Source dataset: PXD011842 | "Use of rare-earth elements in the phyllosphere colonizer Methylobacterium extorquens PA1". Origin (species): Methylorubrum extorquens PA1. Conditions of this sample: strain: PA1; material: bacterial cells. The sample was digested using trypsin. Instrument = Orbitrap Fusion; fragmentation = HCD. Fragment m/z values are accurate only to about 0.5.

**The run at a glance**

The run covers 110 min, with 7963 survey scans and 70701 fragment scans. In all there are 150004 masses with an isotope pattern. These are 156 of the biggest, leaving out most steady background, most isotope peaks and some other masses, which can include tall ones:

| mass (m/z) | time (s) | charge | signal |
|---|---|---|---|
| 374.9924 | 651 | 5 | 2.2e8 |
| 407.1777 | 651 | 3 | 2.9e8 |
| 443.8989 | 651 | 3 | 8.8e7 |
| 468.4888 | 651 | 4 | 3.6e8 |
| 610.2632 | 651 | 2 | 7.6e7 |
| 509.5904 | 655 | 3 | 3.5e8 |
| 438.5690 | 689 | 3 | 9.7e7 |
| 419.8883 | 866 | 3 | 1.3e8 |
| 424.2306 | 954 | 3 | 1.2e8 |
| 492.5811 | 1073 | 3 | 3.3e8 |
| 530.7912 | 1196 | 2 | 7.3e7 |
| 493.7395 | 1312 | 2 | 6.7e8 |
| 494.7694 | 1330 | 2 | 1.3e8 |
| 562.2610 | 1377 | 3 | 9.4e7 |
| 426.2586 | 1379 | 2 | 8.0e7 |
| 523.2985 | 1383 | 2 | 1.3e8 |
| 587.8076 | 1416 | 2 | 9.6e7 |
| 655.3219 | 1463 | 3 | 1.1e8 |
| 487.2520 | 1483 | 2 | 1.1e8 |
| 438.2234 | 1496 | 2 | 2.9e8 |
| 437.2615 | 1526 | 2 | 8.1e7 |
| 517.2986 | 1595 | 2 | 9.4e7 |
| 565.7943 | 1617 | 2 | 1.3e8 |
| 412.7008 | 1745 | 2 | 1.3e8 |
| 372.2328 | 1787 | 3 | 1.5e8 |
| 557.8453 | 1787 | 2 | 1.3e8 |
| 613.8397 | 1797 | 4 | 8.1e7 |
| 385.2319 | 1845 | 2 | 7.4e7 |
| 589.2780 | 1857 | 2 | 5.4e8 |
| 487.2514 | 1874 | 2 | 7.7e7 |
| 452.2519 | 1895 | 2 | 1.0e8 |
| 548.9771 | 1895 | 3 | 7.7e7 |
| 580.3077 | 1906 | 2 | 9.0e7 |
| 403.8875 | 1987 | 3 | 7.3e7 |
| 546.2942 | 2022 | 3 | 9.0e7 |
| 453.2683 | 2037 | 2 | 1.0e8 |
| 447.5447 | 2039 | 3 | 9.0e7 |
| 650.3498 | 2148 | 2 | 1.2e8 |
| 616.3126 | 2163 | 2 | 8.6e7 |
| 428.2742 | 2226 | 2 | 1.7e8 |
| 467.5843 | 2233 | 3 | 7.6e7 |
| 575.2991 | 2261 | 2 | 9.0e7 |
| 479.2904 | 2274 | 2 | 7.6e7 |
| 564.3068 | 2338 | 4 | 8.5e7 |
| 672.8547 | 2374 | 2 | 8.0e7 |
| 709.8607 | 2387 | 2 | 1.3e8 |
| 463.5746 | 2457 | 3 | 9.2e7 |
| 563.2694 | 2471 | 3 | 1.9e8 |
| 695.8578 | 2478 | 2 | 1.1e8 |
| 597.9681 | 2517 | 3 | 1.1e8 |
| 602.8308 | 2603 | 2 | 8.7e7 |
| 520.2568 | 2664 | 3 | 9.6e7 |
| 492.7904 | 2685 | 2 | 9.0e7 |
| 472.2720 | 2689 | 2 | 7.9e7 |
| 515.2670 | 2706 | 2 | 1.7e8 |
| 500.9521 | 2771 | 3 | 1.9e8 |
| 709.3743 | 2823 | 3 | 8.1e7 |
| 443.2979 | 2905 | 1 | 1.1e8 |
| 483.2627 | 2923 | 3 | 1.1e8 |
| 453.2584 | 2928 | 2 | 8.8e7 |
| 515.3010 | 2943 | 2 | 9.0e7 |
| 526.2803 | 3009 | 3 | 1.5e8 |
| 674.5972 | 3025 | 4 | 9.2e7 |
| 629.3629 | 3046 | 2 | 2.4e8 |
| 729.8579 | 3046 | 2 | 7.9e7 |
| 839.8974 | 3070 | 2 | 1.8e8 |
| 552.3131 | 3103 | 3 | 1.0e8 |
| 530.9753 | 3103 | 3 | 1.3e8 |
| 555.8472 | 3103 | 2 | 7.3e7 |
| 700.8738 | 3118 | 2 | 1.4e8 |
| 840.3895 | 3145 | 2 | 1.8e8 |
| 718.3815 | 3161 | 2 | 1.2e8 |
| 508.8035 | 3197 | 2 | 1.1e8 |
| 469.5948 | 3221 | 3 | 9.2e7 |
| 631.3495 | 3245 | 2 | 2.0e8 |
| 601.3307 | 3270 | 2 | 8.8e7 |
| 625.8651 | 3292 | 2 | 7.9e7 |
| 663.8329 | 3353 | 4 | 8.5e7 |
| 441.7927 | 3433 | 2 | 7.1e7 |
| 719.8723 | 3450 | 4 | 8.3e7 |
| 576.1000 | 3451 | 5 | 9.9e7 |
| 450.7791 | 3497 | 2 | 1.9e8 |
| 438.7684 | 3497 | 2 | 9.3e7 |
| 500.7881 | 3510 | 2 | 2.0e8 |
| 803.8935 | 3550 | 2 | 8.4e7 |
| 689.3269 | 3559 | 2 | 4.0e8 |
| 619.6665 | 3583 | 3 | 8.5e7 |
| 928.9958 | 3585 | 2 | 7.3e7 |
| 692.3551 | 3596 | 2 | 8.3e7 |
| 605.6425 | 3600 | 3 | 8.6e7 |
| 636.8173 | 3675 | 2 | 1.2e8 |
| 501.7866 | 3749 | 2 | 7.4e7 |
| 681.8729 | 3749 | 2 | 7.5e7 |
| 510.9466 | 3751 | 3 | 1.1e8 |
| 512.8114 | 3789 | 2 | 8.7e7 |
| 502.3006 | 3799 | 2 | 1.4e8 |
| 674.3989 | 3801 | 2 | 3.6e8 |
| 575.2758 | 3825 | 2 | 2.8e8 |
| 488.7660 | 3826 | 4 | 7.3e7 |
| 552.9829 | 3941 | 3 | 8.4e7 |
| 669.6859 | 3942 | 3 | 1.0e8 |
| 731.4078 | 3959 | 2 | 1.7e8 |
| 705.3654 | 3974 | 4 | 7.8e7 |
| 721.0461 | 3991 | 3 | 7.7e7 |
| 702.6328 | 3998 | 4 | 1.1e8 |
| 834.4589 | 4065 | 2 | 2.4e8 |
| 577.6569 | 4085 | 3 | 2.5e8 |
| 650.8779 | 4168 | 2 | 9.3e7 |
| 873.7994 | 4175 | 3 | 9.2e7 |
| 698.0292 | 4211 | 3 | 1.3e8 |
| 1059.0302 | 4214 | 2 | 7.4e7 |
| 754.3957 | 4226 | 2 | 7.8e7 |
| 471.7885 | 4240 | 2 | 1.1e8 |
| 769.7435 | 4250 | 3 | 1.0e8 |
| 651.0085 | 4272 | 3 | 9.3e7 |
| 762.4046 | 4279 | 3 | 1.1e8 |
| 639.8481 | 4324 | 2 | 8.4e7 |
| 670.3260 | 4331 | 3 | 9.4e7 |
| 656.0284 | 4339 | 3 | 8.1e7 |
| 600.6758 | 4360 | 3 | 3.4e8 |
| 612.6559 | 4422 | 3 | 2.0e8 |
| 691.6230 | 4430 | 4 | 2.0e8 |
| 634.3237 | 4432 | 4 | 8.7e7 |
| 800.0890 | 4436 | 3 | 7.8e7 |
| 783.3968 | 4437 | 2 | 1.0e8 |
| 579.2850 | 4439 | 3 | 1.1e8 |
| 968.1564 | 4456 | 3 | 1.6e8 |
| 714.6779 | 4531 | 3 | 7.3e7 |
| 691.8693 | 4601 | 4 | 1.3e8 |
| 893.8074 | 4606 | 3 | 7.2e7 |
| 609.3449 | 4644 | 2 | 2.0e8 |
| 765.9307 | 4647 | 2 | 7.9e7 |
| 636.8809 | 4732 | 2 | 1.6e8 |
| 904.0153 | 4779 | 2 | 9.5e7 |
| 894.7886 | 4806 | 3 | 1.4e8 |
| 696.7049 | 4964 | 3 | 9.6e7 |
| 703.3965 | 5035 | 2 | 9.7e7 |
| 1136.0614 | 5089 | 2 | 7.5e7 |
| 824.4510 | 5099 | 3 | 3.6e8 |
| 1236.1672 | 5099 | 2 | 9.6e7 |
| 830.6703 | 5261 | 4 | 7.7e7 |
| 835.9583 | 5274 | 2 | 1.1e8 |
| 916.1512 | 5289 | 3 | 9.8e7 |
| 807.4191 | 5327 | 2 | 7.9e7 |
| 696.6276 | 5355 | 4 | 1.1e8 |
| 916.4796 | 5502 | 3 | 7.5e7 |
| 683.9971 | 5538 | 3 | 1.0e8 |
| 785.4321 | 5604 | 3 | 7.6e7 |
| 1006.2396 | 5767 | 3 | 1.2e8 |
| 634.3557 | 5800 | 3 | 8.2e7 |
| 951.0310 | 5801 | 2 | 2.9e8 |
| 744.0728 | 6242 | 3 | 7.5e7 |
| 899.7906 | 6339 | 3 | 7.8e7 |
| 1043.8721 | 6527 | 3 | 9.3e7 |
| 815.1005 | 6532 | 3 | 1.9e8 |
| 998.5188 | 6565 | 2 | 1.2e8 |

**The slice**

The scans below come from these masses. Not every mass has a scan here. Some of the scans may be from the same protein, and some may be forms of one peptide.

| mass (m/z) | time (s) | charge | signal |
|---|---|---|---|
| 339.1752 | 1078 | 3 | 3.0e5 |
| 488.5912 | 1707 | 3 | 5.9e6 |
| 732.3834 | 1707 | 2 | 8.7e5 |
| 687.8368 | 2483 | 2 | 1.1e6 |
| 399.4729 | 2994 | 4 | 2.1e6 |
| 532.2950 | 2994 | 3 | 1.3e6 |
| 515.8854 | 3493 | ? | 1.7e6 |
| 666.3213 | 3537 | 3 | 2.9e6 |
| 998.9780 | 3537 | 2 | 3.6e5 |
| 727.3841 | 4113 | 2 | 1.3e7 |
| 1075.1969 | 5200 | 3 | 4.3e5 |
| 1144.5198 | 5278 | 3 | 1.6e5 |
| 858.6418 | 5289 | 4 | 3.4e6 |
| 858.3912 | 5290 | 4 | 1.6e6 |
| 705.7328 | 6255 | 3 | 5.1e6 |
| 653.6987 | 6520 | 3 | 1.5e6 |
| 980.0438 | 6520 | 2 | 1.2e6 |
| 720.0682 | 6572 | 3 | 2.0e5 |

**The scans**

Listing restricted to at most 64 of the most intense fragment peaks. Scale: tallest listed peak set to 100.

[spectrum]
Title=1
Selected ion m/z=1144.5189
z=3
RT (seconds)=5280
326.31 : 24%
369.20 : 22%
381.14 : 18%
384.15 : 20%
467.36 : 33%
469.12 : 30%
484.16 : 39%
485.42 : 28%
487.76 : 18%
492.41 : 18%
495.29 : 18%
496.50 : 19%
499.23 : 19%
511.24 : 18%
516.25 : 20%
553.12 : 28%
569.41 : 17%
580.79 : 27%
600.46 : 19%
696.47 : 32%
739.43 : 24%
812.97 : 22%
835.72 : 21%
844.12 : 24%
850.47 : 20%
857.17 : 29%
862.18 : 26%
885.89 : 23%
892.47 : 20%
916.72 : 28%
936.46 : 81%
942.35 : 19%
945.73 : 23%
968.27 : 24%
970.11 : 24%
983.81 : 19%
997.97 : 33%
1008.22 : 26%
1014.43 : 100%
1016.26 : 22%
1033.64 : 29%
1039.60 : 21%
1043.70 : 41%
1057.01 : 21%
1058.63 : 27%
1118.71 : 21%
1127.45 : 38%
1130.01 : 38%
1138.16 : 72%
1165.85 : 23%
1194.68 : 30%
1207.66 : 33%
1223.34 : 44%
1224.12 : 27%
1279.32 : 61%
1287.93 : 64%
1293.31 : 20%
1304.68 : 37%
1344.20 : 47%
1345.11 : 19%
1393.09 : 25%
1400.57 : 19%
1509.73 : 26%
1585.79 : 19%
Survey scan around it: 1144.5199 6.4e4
Top candidate: VGAGEAFLLQ[Deamidated]GGDC[Carbamidomethyl]AESFDEHSADNIRDFFR
Conf.: unlikely
Other contenders: VGAGEAFLLQGGDC[Carbamidomethyl]AESFDEHSADN[Deamidated]IRDFFR (unlikely)
Too few site-determining ions to place the modification firmly.
From: Phospho-2-dehydro-3-deoxyheptonate aldolase (KEC54_11455, A0AAX3WPV1, Methylorubrum extorquens), if the peptide is right
Identified fragments (top candidate):
y3: 469.12
y18^3: 739.43
y19^2: 1165.85
y20^2: 1194.68
y21^2: 1223.34
y22^2: 1287.93
y23^2: 1344.20
y24^2: 1400.57
y26^2: 1509.73
b6: 485.42

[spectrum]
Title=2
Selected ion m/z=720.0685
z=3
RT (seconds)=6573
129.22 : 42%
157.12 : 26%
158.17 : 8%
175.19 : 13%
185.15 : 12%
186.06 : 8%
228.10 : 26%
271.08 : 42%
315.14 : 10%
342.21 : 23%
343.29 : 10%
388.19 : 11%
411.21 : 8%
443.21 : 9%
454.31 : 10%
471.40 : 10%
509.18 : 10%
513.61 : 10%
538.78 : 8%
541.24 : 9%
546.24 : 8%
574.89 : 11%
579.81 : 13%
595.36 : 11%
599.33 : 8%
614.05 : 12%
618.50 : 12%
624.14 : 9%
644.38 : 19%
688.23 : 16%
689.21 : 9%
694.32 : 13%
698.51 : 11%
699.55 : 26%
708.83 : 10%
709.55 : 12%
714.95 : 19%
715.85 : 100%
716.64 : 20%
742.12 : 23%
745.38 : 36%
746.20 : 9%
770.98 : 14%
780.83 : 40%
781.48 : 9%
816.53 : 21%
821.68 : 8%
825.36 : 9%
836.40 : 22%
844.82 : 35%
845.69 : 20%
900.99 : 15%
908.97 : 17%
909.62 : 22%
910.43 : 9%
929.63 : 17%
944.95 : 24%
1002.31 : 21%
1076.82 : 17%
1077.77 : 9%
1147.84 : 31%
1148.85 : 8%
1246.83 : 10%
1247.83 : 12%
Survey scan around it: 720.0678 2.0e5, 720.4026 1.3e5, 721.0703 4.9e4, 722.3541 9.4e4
Top candidate: [Carbamyl]-LNAEQALEVAFLTAELVKR
Conf.: probable
From: Phospho-2-dehydro-3-deoxyheptonate aldolase (KEC54_11455, A0AAX3WPV1, Methylorubrum extorquens)
Identified fragments:
y1: 175.19
y5: 644.38
y6: 715.85
y7: 816.53
y8: 929.63
y9: 1076.82
y9^2: 538.78
y10: 1147.84
y11: 1246.83
y11^2: 624.14
y13^2: 745.38
y14^2: 780.83
y15^2: 844.82
y16^2: 908.97
y17^2: 944.95
b1: 157.12
b2: 271.08
b3: 342.21
b4: 471.40
b5: 599.33
y6-17: 698.51
b4-17: 454.31
a1: 129.22
a4: 443.21
y9 M+1: 1077.77
y10 M+1: 1148.85

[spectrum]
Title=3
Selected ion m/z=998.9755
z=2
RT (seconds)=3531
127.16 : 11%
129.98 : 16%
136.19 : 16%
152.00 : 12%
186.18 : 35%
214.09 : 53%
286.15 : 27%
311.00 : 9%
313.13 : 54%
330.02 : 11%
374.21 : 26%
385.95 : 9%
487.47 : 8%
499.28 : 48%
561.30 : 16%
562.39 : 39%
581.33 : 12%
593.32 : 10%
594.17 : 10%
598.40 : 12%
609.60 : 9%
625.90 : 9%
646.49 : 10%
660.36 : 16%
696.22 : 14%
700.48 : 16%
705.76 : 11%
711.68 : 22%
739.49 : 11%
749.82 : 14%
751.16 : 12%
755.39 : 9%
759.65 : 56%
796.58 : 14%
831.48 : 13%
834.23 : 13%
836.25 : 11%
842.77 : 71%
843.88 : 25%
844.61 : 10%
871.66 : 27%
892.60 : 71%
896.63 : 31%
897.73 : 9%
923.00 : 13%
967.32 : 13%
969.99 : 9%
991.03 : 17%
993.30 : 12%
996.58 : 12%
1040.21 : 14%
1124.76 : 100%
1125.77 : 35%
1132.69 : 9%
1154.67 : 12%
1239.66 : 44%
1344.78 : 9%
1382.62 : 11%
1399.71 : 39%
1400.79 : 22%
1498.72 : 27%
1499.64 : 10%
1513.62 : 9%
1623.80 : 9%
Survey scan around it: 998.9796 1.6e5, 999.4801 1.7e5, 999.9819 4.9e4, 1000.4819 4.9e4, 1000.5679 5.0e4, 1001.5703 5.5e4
Top candidate: NVVWVC[Carbamidomethyl]DPMHGNTIAAGR
Conf.: confident
From: Phospho-2-dehydro-3-deoxyheptonate aldolase (KEC54_11455, A0AAX3WPV1, Methylorubrum extorquens)
Identified fragments:
y4: 374.21
y5: 487.47
y8: 759.65
y9: 896.63
y11: 1124.76
y12: 1239.66
y13: 1399.71
y13^2: 700.48
y14: 1498.72
y14^2: 749.82
y15^2: 842.77
y16^2: 892.60
b2: 214.09
b3: 313.13
b4: 499.28
b5: 598.40
b14: 1623.80
y3-17: 286.15
y13-17: 1382.62
b5-17: 581.33
a2: 186.18
y9 M+1: 897.73
y11 M+1: 1125.77
y13 M+1: 1400.79
y14 M+1: 1499.64

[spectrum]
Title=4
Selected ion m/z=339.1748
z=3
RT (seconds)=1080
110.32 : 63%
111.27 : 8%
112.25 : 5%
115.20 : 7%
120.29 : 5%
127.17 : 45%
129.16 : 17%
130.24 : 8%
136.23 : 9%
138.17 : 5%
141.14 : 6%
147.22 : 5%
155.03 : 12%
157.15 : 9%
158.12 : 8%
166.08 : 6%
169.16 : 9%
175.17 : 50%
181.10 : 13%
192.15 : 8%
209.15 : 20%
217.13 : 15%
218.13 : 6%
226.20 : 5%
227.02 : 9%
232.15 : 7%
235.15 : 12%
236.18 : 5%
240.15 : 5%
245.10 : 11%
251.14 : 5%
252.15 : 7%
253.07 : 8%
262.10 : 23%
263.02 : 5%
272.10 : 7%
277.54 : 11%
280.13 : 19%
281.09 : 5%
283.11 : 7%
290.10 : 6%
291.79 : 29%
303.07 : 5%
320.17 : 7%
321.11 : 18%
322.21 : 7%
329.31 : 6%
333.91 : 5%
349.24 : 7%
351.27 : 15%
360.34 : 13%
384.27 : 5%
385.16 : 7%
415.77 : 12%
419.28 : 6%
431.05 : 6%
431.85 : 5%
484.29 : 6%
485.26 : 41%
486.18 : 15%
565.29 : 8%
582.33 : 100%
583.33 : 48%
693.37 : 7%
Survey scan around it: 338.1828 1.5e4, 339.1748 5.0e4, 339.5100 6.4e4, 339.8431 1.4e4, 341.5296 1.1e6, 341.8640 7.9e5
Top candidate: GPAAHPFYR
Conf.: confident
From: Glutathione peroxidase (BK022_22190, A0A1S1P1G9, Methylorubrum extorquens)
Identified fragments:
y1: 175.17
y3: 485.26
y4: 582.33
y4^2: 291.79
y5^2: 360.34
b2: 155.03
b3: 226.20
y1-18: 157.15
y2-17: 321.11
a2: 127.17
H immonium: 110.32
Y immonium: 136.23
y3 M+1: 486.18
y4 M+1: 583.33

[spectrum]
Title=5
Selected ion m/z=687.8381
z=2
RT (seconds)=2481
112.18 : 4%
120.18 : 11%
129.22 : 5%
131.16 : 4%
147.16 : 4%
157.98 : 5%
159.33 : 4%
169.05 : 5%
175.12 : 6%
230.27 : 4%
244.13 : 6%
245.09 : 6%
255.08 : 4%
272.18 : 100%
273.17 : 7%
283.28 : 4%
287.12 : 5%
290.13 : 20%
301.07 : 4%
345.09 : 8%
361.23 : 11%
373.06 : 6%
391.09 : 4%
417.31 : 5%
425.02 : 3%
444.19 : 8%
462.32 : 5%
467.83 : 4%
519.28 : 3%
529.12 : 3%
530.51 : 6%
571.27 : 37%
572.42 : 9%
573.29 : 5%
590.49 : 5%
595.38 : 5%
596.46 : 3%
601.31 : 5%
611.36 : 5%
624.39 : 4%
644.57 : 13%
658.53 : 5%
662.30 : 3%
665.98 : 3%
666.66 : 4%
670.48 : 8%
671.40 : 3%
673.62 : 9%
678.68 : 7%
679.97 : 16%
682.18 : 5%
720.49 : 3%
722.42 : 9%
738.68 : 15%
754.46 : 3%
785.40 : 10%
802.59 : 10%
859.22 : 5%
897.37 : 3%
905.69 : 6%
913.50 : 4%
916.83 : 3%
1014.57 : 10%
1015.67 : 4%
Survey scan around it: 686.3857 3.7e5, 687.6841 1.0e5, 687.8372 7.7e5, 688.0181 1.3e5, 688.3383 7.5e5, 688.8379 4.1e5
Top candidate: AAFATQVDPSDPR
Conf.: confident
From: Glutathione peroxidase (BK022_22190, A0A1S1P1G9, Methylorubrum extorquens)
Identified fragments:
y1: 175.12
y2: 272.18
y5: 571.27
y7: 785.40
y8: 913.50
y9: 1014.57
b3: 290.13
b4: 361.23
b5: 462.32
y2-17: 255.08
b5-18: 444.19
F immonium: 120.18
y5 M+1: 572.42
y9 M+1: 1015.67

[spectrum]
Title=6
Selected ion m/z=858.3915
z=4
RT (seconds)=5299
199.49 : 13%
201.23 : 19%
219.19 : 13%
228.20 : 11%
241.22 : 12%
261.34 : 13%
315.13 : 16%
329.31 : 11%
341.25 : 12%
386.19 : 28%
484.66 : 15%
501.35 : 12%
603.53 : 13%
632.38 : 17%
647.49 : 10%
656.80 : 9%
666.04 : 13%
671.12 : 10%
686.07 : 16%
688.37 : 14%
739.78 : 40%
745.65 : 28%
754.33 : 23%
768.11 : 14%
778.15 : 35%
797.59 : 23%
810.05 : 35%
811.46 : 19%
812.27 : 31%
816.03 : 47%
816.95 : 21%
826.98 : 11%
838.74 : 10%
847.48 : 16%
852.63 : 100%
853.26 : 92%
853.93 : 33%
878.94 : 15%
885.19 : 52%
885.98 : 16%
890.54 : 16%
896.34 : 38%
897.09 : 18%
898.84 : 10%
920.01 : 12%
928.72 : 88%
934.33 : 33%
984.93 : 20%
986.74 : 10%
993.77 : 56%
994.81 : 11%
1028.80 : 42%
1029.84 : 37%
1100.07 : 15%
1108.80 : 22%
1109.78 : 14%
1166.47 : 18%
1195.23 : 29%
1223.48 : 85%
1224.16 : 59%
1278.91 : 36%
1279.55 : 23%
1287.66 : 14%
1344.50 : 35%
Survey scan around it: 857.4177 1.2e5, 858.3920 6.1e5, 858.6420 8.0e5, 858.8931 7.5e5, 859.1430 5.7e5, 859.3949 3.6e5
Top candidate: VGAGEAFLLQGGDC[Carbamidomethyl]AESFDEHSADNIRDFFR
Conf.: probable
From: Phospho-2-dehydro-3-deoxyheptonate aldolase (KEC54_11455, A0AAX3WPV1, Methylorubrum extorquens)
Identified fragments:
y7^2: 484.66
y12^2: 754.33
y14^2: 885.19
y15^2: 928.72
y17^2: 1028.80
y18^2: 1108.80
y18^3: 739.78
y19^3: 778.15
y21^2: 1223.48
y21^3: 816.03
y23^3: 896.34
b3: 228.20
b7: 632.38
b8: 745.65
b10: 986.74
y19^2 or b23-18^2: 1166.47

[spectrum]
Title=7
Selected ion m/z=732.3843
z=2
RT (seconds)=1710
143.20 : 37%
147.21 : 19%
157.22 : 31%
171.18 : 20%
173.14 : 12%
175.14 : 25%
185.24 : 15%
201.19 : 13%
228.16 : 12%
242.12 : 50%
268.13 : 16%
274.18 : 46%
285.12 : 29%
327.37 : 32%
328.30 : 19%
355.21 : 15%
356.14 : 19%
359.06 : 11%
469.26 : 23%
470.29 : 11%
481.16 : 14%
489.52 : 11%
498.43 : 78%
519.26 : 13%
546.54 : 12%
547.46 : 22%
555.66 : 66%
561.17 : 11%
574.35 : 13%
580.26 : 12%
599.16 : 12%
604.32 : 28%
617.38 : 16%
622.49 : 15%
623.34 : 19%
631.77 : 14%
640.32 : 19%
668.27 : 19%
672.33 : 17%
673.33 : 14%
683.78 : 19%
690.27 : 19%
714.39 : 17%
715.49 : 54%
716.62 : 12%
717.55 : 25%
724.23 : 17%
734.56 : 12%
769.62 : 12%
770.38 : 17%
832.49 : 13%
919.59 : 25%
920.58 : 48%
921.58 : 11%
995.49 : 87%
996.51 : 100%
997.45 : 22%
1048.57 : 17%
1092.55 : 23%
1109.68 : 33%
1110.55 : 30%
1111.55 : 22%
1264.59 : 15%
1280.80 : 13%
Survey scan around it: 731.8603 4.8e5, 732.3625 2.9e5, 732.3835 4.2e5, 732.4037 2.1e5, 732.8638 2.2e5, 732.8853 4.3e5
Top candidate: AIGINPETHQEVR
Conf.: confident
From: Phospho-2-dehydro-3-deoxyheptonate aldolase (KEC54_11455, A0AAX3WPV1, Methylorubrum extorquens)
Identified fragments:
y1: 175.14
y2: 274.18
y5: 668.27
y8: 995.49
y8^2: 498.43
y9: 1109.68
y9^2: 555.66
y11^2: 640.32
b2: 185.24
b3: 242.12
b4: 355.21
b5: 469.26
y9-17: 1092.55
a2: 157.22

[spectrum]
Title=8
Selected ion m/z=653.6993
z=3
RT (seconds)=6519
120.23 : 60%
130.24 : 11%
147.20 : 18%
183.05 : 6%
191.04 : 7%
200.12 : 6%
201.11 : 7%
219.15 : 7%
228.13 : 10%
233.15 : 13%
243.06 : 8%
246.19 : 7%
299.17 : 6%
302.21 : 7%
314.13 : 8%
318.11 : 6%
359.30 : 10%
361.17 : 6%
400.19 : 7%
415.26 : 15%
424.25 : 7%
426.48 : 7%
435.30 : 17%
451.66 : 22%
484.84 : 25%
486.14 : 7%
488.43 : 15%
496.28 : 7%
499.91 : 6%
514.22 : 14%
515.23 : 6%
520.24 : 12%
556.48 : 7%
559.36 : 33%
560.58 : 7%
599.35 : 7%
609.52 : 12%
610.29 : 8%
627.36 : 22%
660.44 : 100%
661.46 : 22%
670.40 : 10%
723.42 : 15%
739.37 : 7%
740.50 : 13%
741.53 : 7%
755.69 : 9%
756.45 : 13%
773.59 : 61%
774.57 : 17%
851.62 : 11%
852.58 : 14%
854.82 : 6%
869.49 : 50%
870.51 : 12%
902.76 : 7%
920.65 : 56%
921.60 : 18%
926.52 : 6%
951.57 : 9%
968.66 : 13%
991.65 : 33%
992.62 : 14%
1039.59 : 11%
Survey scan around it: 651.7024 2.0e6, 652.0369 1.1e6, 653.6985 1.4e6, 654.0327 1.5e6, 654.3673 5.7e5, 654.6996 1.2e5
Top candidate: LNAEQALEVAFLTAELVK
Conf.: confident
From: Phospho-2-dehydro-3-deoxyheptonate aldolase (KEC54_11455, A0AAX3WPV1, Methylorubrum extorquens)
Identified fragments:
y1: 147.20
y2: 246.19
y3: 359.30
y4: 488.43
y5: 559.36
y6: 660.44
y7: 773.59
y8: 920.65
y9: 991.65
y9^2: 496.28
b2: 228.13
b3: 299.17
b5: 556.48
b6: 627.36
b7: 740.50
b8: 869.49
b8^2: 435.30
b9: 968.66
b9^2: 484.84
b10: 1039.59
b10^2: 520.24
y1-17: 130.24
y7-17: 756.45
b7-17: 723.42
b8-17: 852.58
b9-17: 951.57
a2: 200.12
F immonium: 120.23
y6 M+1: 661.46
b7 M+1: 741.53
y7 M+1: 774.57
b8 M+1: 870.51
y8 M+1: 921.60
y9 M+1: 992.62

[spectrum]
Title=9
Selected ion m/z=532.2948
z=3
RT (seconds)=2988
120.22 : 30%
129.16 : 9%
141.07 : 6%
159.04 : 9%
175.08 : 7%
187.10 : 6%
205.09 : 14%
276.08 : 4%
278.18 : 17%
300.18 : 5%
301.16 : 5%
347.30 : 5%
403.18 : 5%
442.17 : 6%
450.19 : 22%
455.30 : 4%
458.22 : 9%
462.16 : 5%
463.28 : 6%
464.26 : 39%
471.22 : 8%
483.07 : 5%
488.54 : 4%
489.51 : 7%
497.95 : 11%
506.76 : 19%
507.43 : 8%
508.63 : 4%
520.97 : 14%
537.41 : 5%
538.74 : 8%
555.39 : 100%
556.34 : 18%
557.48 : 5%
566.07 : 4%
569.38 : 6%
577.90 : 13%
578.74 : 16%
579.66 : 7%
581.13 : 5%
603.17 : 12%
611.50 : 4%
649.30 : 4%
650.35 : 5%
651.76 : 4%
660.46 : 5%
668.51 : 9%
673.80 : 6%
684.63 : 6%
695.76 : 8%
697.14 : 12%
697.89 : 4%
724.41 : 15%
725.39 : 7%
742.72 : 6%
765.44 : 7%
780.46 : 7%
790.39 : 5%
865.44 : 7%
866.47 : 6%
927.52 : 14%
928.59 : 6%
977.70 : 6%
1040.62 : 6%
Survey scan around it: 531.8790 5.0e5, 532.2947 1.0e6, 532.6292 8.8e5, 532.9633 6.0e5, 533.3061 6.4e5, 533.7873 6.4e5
Top candidate: FGADKVGDHLPGLIR
Conf.: confident
From: Phospho-2-dehydro-3-deoxyheptonate aldolase (KEC54_11455, A0AAX3WPV1, Methylorubrum extorquens)
Identified fragments:
y1: 175.08
y4: 458.22
y5: 555.39
y5^2: 278.18
y6: 668.51
y7^2: 403.18
y9: 977.70
y9^2: 489.51
y10^2: 538.74
y11^2: 603.17
y12^2: 660.46
y13^2: 695.76
y14^2: 724.41
b2: 205.09
b3: 276.08
b8: 790.39
b9: 927.52
b9^2: 464.26
b10: 1040.62
b10^2: 520.97
b11^2: 569.38
y5-18: 537.41
b2-18: 187.10
F immonium: 120.22
y5 M+1: 556.34
b9 M+1: 928.59

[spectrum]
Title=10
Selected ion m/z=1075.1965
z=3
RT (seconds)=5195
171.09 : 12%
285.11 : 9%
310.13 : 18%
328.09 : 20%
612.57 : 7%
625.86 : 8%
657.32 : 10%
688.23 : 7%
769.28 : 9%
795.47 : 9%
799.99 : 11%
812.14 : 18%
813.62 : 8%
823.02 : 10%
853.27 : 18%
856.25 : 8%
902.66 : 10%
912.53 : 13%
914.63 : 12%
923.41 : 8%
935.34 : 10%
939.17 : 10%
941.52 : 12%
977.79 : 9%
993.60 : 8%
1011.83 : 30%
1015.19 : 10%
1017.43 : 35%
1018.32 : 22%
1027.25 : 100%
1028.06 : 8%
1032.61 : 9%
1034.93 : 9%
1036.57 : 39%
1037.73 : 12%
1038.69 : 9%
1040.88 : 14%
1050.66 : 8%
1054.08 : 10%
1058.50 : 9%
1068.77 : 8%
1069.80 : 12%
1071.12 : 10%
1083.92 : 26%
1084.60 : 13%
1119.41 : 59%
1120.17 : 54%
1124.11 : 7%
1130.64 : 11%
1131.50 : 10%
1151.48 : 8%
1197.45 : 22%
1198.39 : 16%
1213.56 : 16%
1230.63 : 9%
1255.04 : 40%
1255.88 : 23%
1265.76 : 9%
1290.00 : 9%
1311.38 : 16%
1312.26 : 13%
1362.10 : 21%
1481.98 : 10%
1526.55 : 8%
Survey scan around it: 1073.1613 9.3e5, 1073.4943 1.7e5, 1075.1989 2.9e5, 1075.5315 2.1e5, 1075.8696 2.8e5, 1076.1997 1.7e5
Top candidate: SSPTETLDGVALPSYRGDIIN[Deamidated]GLTFNEEAR
Conf.: probable
From: Phospho-2-dehydro-3-deoxyheptonate aldolase (KEC54_11455, A0AAX3WPV1, Methylorubrum extorquens)
Identified fragments:
y9: 1036.57
y10: 1151.48
y15^2: 853.27
y16^2: 935.34
y18^2: 1027.25
y19^2: 1083.92
y20^2: 1119.41
y22^2: 1197.45
y23^2: 1255.04
y24^2: 1311.38
y25^2: 1362.10
y28^3: 1017.43
b11: 1058.50
a7: 688.23
y9 M+1: 1037.73

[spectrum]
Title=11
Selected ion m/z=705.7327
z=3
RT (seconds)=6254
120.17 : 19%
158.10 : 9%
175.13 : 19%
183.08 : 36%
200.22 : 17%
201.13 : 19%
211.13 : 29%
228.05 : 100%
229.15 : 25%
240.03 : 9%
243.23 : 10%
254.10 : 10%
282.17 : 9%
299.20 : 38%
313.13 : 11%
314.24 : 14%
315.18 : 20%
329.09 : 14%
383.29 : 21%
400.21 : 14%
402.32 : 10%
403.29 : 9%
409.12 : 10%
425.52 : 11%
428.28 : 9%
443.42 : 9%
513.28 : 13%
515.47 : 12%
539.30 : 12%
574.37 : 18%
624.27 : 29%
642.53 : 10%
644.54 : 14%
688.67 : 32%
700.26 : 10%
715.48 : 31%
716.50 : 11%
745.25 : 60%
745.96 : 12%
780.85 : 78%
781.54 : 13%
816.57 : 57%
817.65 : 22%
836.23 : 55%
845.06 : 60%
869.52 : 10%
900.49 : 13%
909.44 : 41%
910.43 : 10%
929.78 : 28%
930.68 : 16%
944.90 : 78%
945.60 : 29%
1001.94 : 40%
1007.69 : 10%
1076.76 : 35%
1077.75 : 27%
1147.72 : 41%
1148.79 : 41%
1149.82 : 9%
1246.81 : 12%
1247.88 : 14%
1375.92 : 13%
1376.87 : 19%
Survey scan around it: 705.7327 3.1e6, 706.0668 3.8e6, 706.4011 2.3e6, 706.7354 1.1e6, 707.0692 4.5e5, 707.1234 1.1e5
Against scan 2, the neutral mass is about 43.01 Da lighter. Shared peaks include scan 2's y7, y9, y10, y11, y13^2, y14^2, y16^2 and y17^2. Moved by the same mass: that scan's b2 to 228.05, b3 to 299.20, b4 to 428.28.
Top candidate: LNAEQALEVAFLTAELVKR
Conf.: confident
From: Phospho-2-dehydro-3-deoxyheptonate aldolase (KEC54_11455, A0AAX3WPV1, Methylorubrum extorquens)
Identified fragments:
y1: 175.13
y3: 402.32
y4: 515.47
y5: 644.54
y6: 715.48
y7: 816.57
y9: 1076.76
y10: 1147.72
y10^2: 574.37
y10^3: 383.29
y11: 1246.81
y12: 1375.92
y12^2: 688.67
y13^2: 745.25
y14^2: 780.85
y16^2: 909.44
y17^2: 944.90
y18^2: 1001.94
b2: 228.05
b3: 299.20
b4: 428.28
b8: 869.52
y1-17: 158.10
b2-17: 211.13
b3-17: 282.17
a2: 200.22
a4: 400.21
b5-17 or y9^2: 539.30
y11^2 or y17-18^3: 624.27
F immonium: 120.17
y6 M+1: 716.50
y7 M+1: 817.65
y9 M+1: 1077.75

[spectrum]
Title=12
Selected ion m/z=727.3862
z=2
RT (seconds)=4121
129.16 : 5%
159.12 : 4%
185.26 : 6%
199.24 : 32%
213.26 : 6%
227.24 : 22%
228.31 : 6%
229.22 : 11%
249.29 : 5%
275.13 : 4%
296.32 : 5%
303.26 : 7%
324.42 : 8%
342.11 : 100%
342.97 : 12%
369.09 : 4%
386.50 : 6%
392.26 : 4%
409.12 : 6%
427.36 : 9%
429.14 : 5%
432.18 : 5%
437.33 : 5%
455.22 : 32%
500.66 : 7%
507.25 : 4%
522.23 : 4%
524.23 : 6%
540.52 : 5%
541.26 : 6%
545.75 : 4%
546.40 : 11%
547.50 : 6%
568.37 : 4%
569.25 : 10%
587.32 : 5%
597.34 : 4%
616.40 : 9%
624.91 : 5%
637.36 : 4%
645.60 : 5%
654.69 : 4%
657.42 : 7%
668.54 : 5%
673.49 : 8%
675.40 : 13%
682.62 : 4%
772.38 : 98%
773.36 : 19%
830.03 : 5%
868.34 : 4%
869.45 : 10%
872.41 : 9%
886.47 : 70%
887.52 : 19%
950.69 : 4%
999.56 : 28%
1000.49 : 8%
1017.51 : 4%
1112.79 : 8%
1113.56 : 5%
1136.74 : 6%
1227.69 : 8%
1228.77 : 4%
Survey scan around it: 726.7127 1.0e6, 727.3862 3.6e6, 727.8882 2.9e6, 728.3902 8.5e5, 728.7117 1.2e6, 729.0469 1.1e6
Top candidate: LIDLLNPENEAGR
Conf.: confident
From: Phospho-2-dehydro-3-deoxyheptonate aldolase (KEC54_11455, A0AAX3WPV1, Methylorubrum extorquens)
Identified fragments:
y3: 303.26
y4: 432.18
y5: 546.40
y6: 675.40
y7: 772.38
y8: 886.47
y9: 999.56
y11: 1227.69
b2: 227.24
b3: 342.11
b4: 455.22
b5: 568.37
b6: 682.62
y6-18: 657.42
y8-17: 869.45
b4-18: 437.33
a2: 199.24
a4: 427.36
a5: 540.52
y7 M+1: 773.36
y8 M+1: 887.52
y9 M+1: 1000.49
y11 M+1: 1228.77

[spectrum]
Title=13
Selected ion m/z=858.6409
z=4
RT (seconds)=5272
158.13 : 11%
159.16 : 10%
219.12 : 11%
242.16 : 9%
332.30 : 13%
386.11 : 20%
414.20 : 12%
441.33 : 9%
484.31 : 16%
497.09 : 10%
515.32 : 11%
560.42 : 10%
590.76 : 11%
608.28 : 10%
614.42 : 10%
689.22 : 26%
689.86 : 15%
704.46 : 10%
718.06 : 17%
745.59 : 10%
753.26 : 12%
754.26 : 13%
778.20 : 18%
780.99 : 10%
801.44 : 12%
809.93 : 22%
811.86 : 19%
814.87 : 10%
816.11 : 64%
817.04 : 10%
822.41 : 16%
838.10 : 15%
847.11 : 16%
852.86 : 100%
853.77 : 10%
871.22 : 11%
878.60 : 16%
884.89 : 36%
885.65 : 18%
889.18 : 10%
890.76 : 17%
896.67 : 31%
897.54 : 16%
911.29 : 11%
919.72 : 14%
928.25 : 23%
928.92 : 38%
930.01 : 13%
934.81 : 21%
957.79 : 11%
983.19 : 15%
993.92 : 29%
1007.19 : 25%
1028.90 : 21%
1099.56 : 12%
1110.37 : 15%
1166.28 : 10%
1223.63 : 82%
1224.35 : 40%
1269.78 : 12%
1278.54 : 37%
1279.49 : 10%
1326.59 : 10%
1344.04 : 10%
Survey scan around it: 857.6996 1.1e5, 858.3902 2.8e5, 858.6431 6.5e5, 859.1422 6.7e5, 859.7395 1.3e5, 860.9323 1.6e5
Against scan 6, this peptide measures about 1.00 Da heavier. Shared peaks include scan 6's y15^2, y17^2, y19^3, y21^2 and y21^3.
Top candidate: VGAGEAFLLQGGDC[Carbamidomethyl]AESFDEHSADN[Deamidated]IRDFFR
Conf.: possible
From: Phospho-2-dehydro-3-deoxyheptonate aldolase (KEC54_11455, A0AAX3WPV1, Methylorubrum extorquens), if the peptide is right
Identified fragments:
y11^2: 689.86
y13^2: 811.86
y15^2: 928.92
y16^2: 993.92
y17^2: 1028.90
y19^3: 778.20
y21^2: 1223.63
y21^3: 816.11
y23^2: 1344.04
b5: 414.20
y1-17: 158.13
y22-18^2: 1278.54
y23^3 or b18-18^2: 896.67

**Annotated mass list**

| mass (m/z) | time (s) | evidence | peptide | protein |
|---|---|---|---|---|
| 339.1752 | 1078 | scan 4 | GPAAHPFYR | Glutathione peroxidase (A0A1S1P1G9) |
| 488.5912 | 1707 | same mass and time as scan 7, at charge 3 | AIGINPETHQEVR | Phospho-2-dehydro-3-deoxyheptonate aldolase (A0AAX3WPV1) |
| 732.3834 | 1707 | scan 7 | AIGINPETHQEVR | Phospho-2-dehydro-3-deoxyheptonate aldolase (A0AAX3WPV1) |
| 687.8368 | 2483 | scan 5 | AAFATQVDPSDPR | Glutathione peroxidase (A0A1S1P1G9) |
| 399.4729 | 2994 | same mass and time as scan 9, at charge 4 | FGADKVGDHLPGLIR | Phospho-2-dehydro-3-deoxyheptonate aldolase (A0AAX3WPV1) |
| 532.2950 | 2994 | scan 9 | FGADKVGDHLPGLIR | Phospho-2-dehydro-3-deoxyheptonate aldolase (A0AAX3WPV1) |
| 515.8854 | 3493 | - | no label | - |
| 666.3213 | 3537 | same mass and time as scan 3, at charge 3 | NVVWVC[Carbamidomethyl]DPMHGNTIAAGR | Phospho-2-dehydro-3-deoxyheptonate aldolase (A0AAX3WPV1) |
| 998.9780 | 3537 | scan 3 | NVVWVC[Carbamidomethyl]DPMHGNTIAAGR | Phospho-2-dehydro-3-deoxyheptonate aldolase (A0AAX3WPV1) |
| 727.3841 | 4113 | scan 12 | LIDLLNPENEAGR | Phospho-2-dehydro-3-deoxyheptonate aldolase (A0AAX3WPV1) |
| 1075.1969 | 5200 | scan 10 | SSPTETLDGVALPSYRGDIIN[Deamidated]GLTFNEEAR | Phospho-2-dehydro-3-deoxyheptonate aldolase (A0AAX3WPV1) |
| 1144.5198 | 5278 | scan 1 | VGAGEAFLLQ[Deamidated]GGDC[Carbamidomethyl]AESFDEHSADNIRDFFR (only a guess) | Phospho-2-dehydro-3-deoxyheptonate aldolase (A0AAX3WPV1), if the peptide is right |
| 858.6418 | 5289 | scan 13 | VGAGEAFLLQGGDC[Carbamidomethyl]AESFDEHSADN[Deamidated]IRDFFR (uncertain) | Phospho-2-dehydro-3-deoxyheptonate aldolase (A0AAX3WPV1), if the peptide is right |
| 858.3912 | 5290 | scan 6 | VGAGEAFLLQGGDC[Carbamidomethyl]AESFDEHSADNIRDFFR | Phospho-2-dehydro-3-deoxyheptonate aldolase (A0AAX3WPV1) |
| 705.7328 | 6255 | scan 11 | LNAEQALEVAFLTAELVKR | Phospho-2-dehydro-3-deoxyheptonate aldolase (A0AAX3WPV1) |
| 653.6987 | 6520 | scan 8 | LNAEQALEVAFLTAELVK | Phospho-2-dehydro-3-deoxyheptonate aldolase (A0AAX3WPV1) |
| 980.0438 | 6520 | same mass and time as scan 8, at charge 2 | LNAEQALEVAFLTAELVK | Phospho-2-dehydro-3-deoxyheptonate aldolase (A0AAX3WPV1) |
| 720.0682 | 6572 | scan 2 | [Carbamyl]-LNAEQALEVAFLTAELVKR | Phospho-2-dehydro-3-deoxyheptonate aldolase (A0AAX3WPV1) |

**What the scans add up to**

- Scans 2, 3, 6, 7, 8, 9, 10, 11 and 12: 8 peptides of Phospho-2-dehydro-3-deoxyheptonate aldolase (KEC54_11455, A0AAX3WPV1, Methylorubrum extorquens). These scans cover residues 56-86, 118-147, 215-227, 304-316, 323-337, 345-362 and 428-446 of its 460 residues. Scans 1 and 13 may belong here too.
- Scans 4 and 5: 2 peptides of Glutathione peroxidase (BK022_22190, A0A1S1P1G9, Methylorubrum extorquens). These scans cover residues 124-132 and 160-172 of its 184 residues.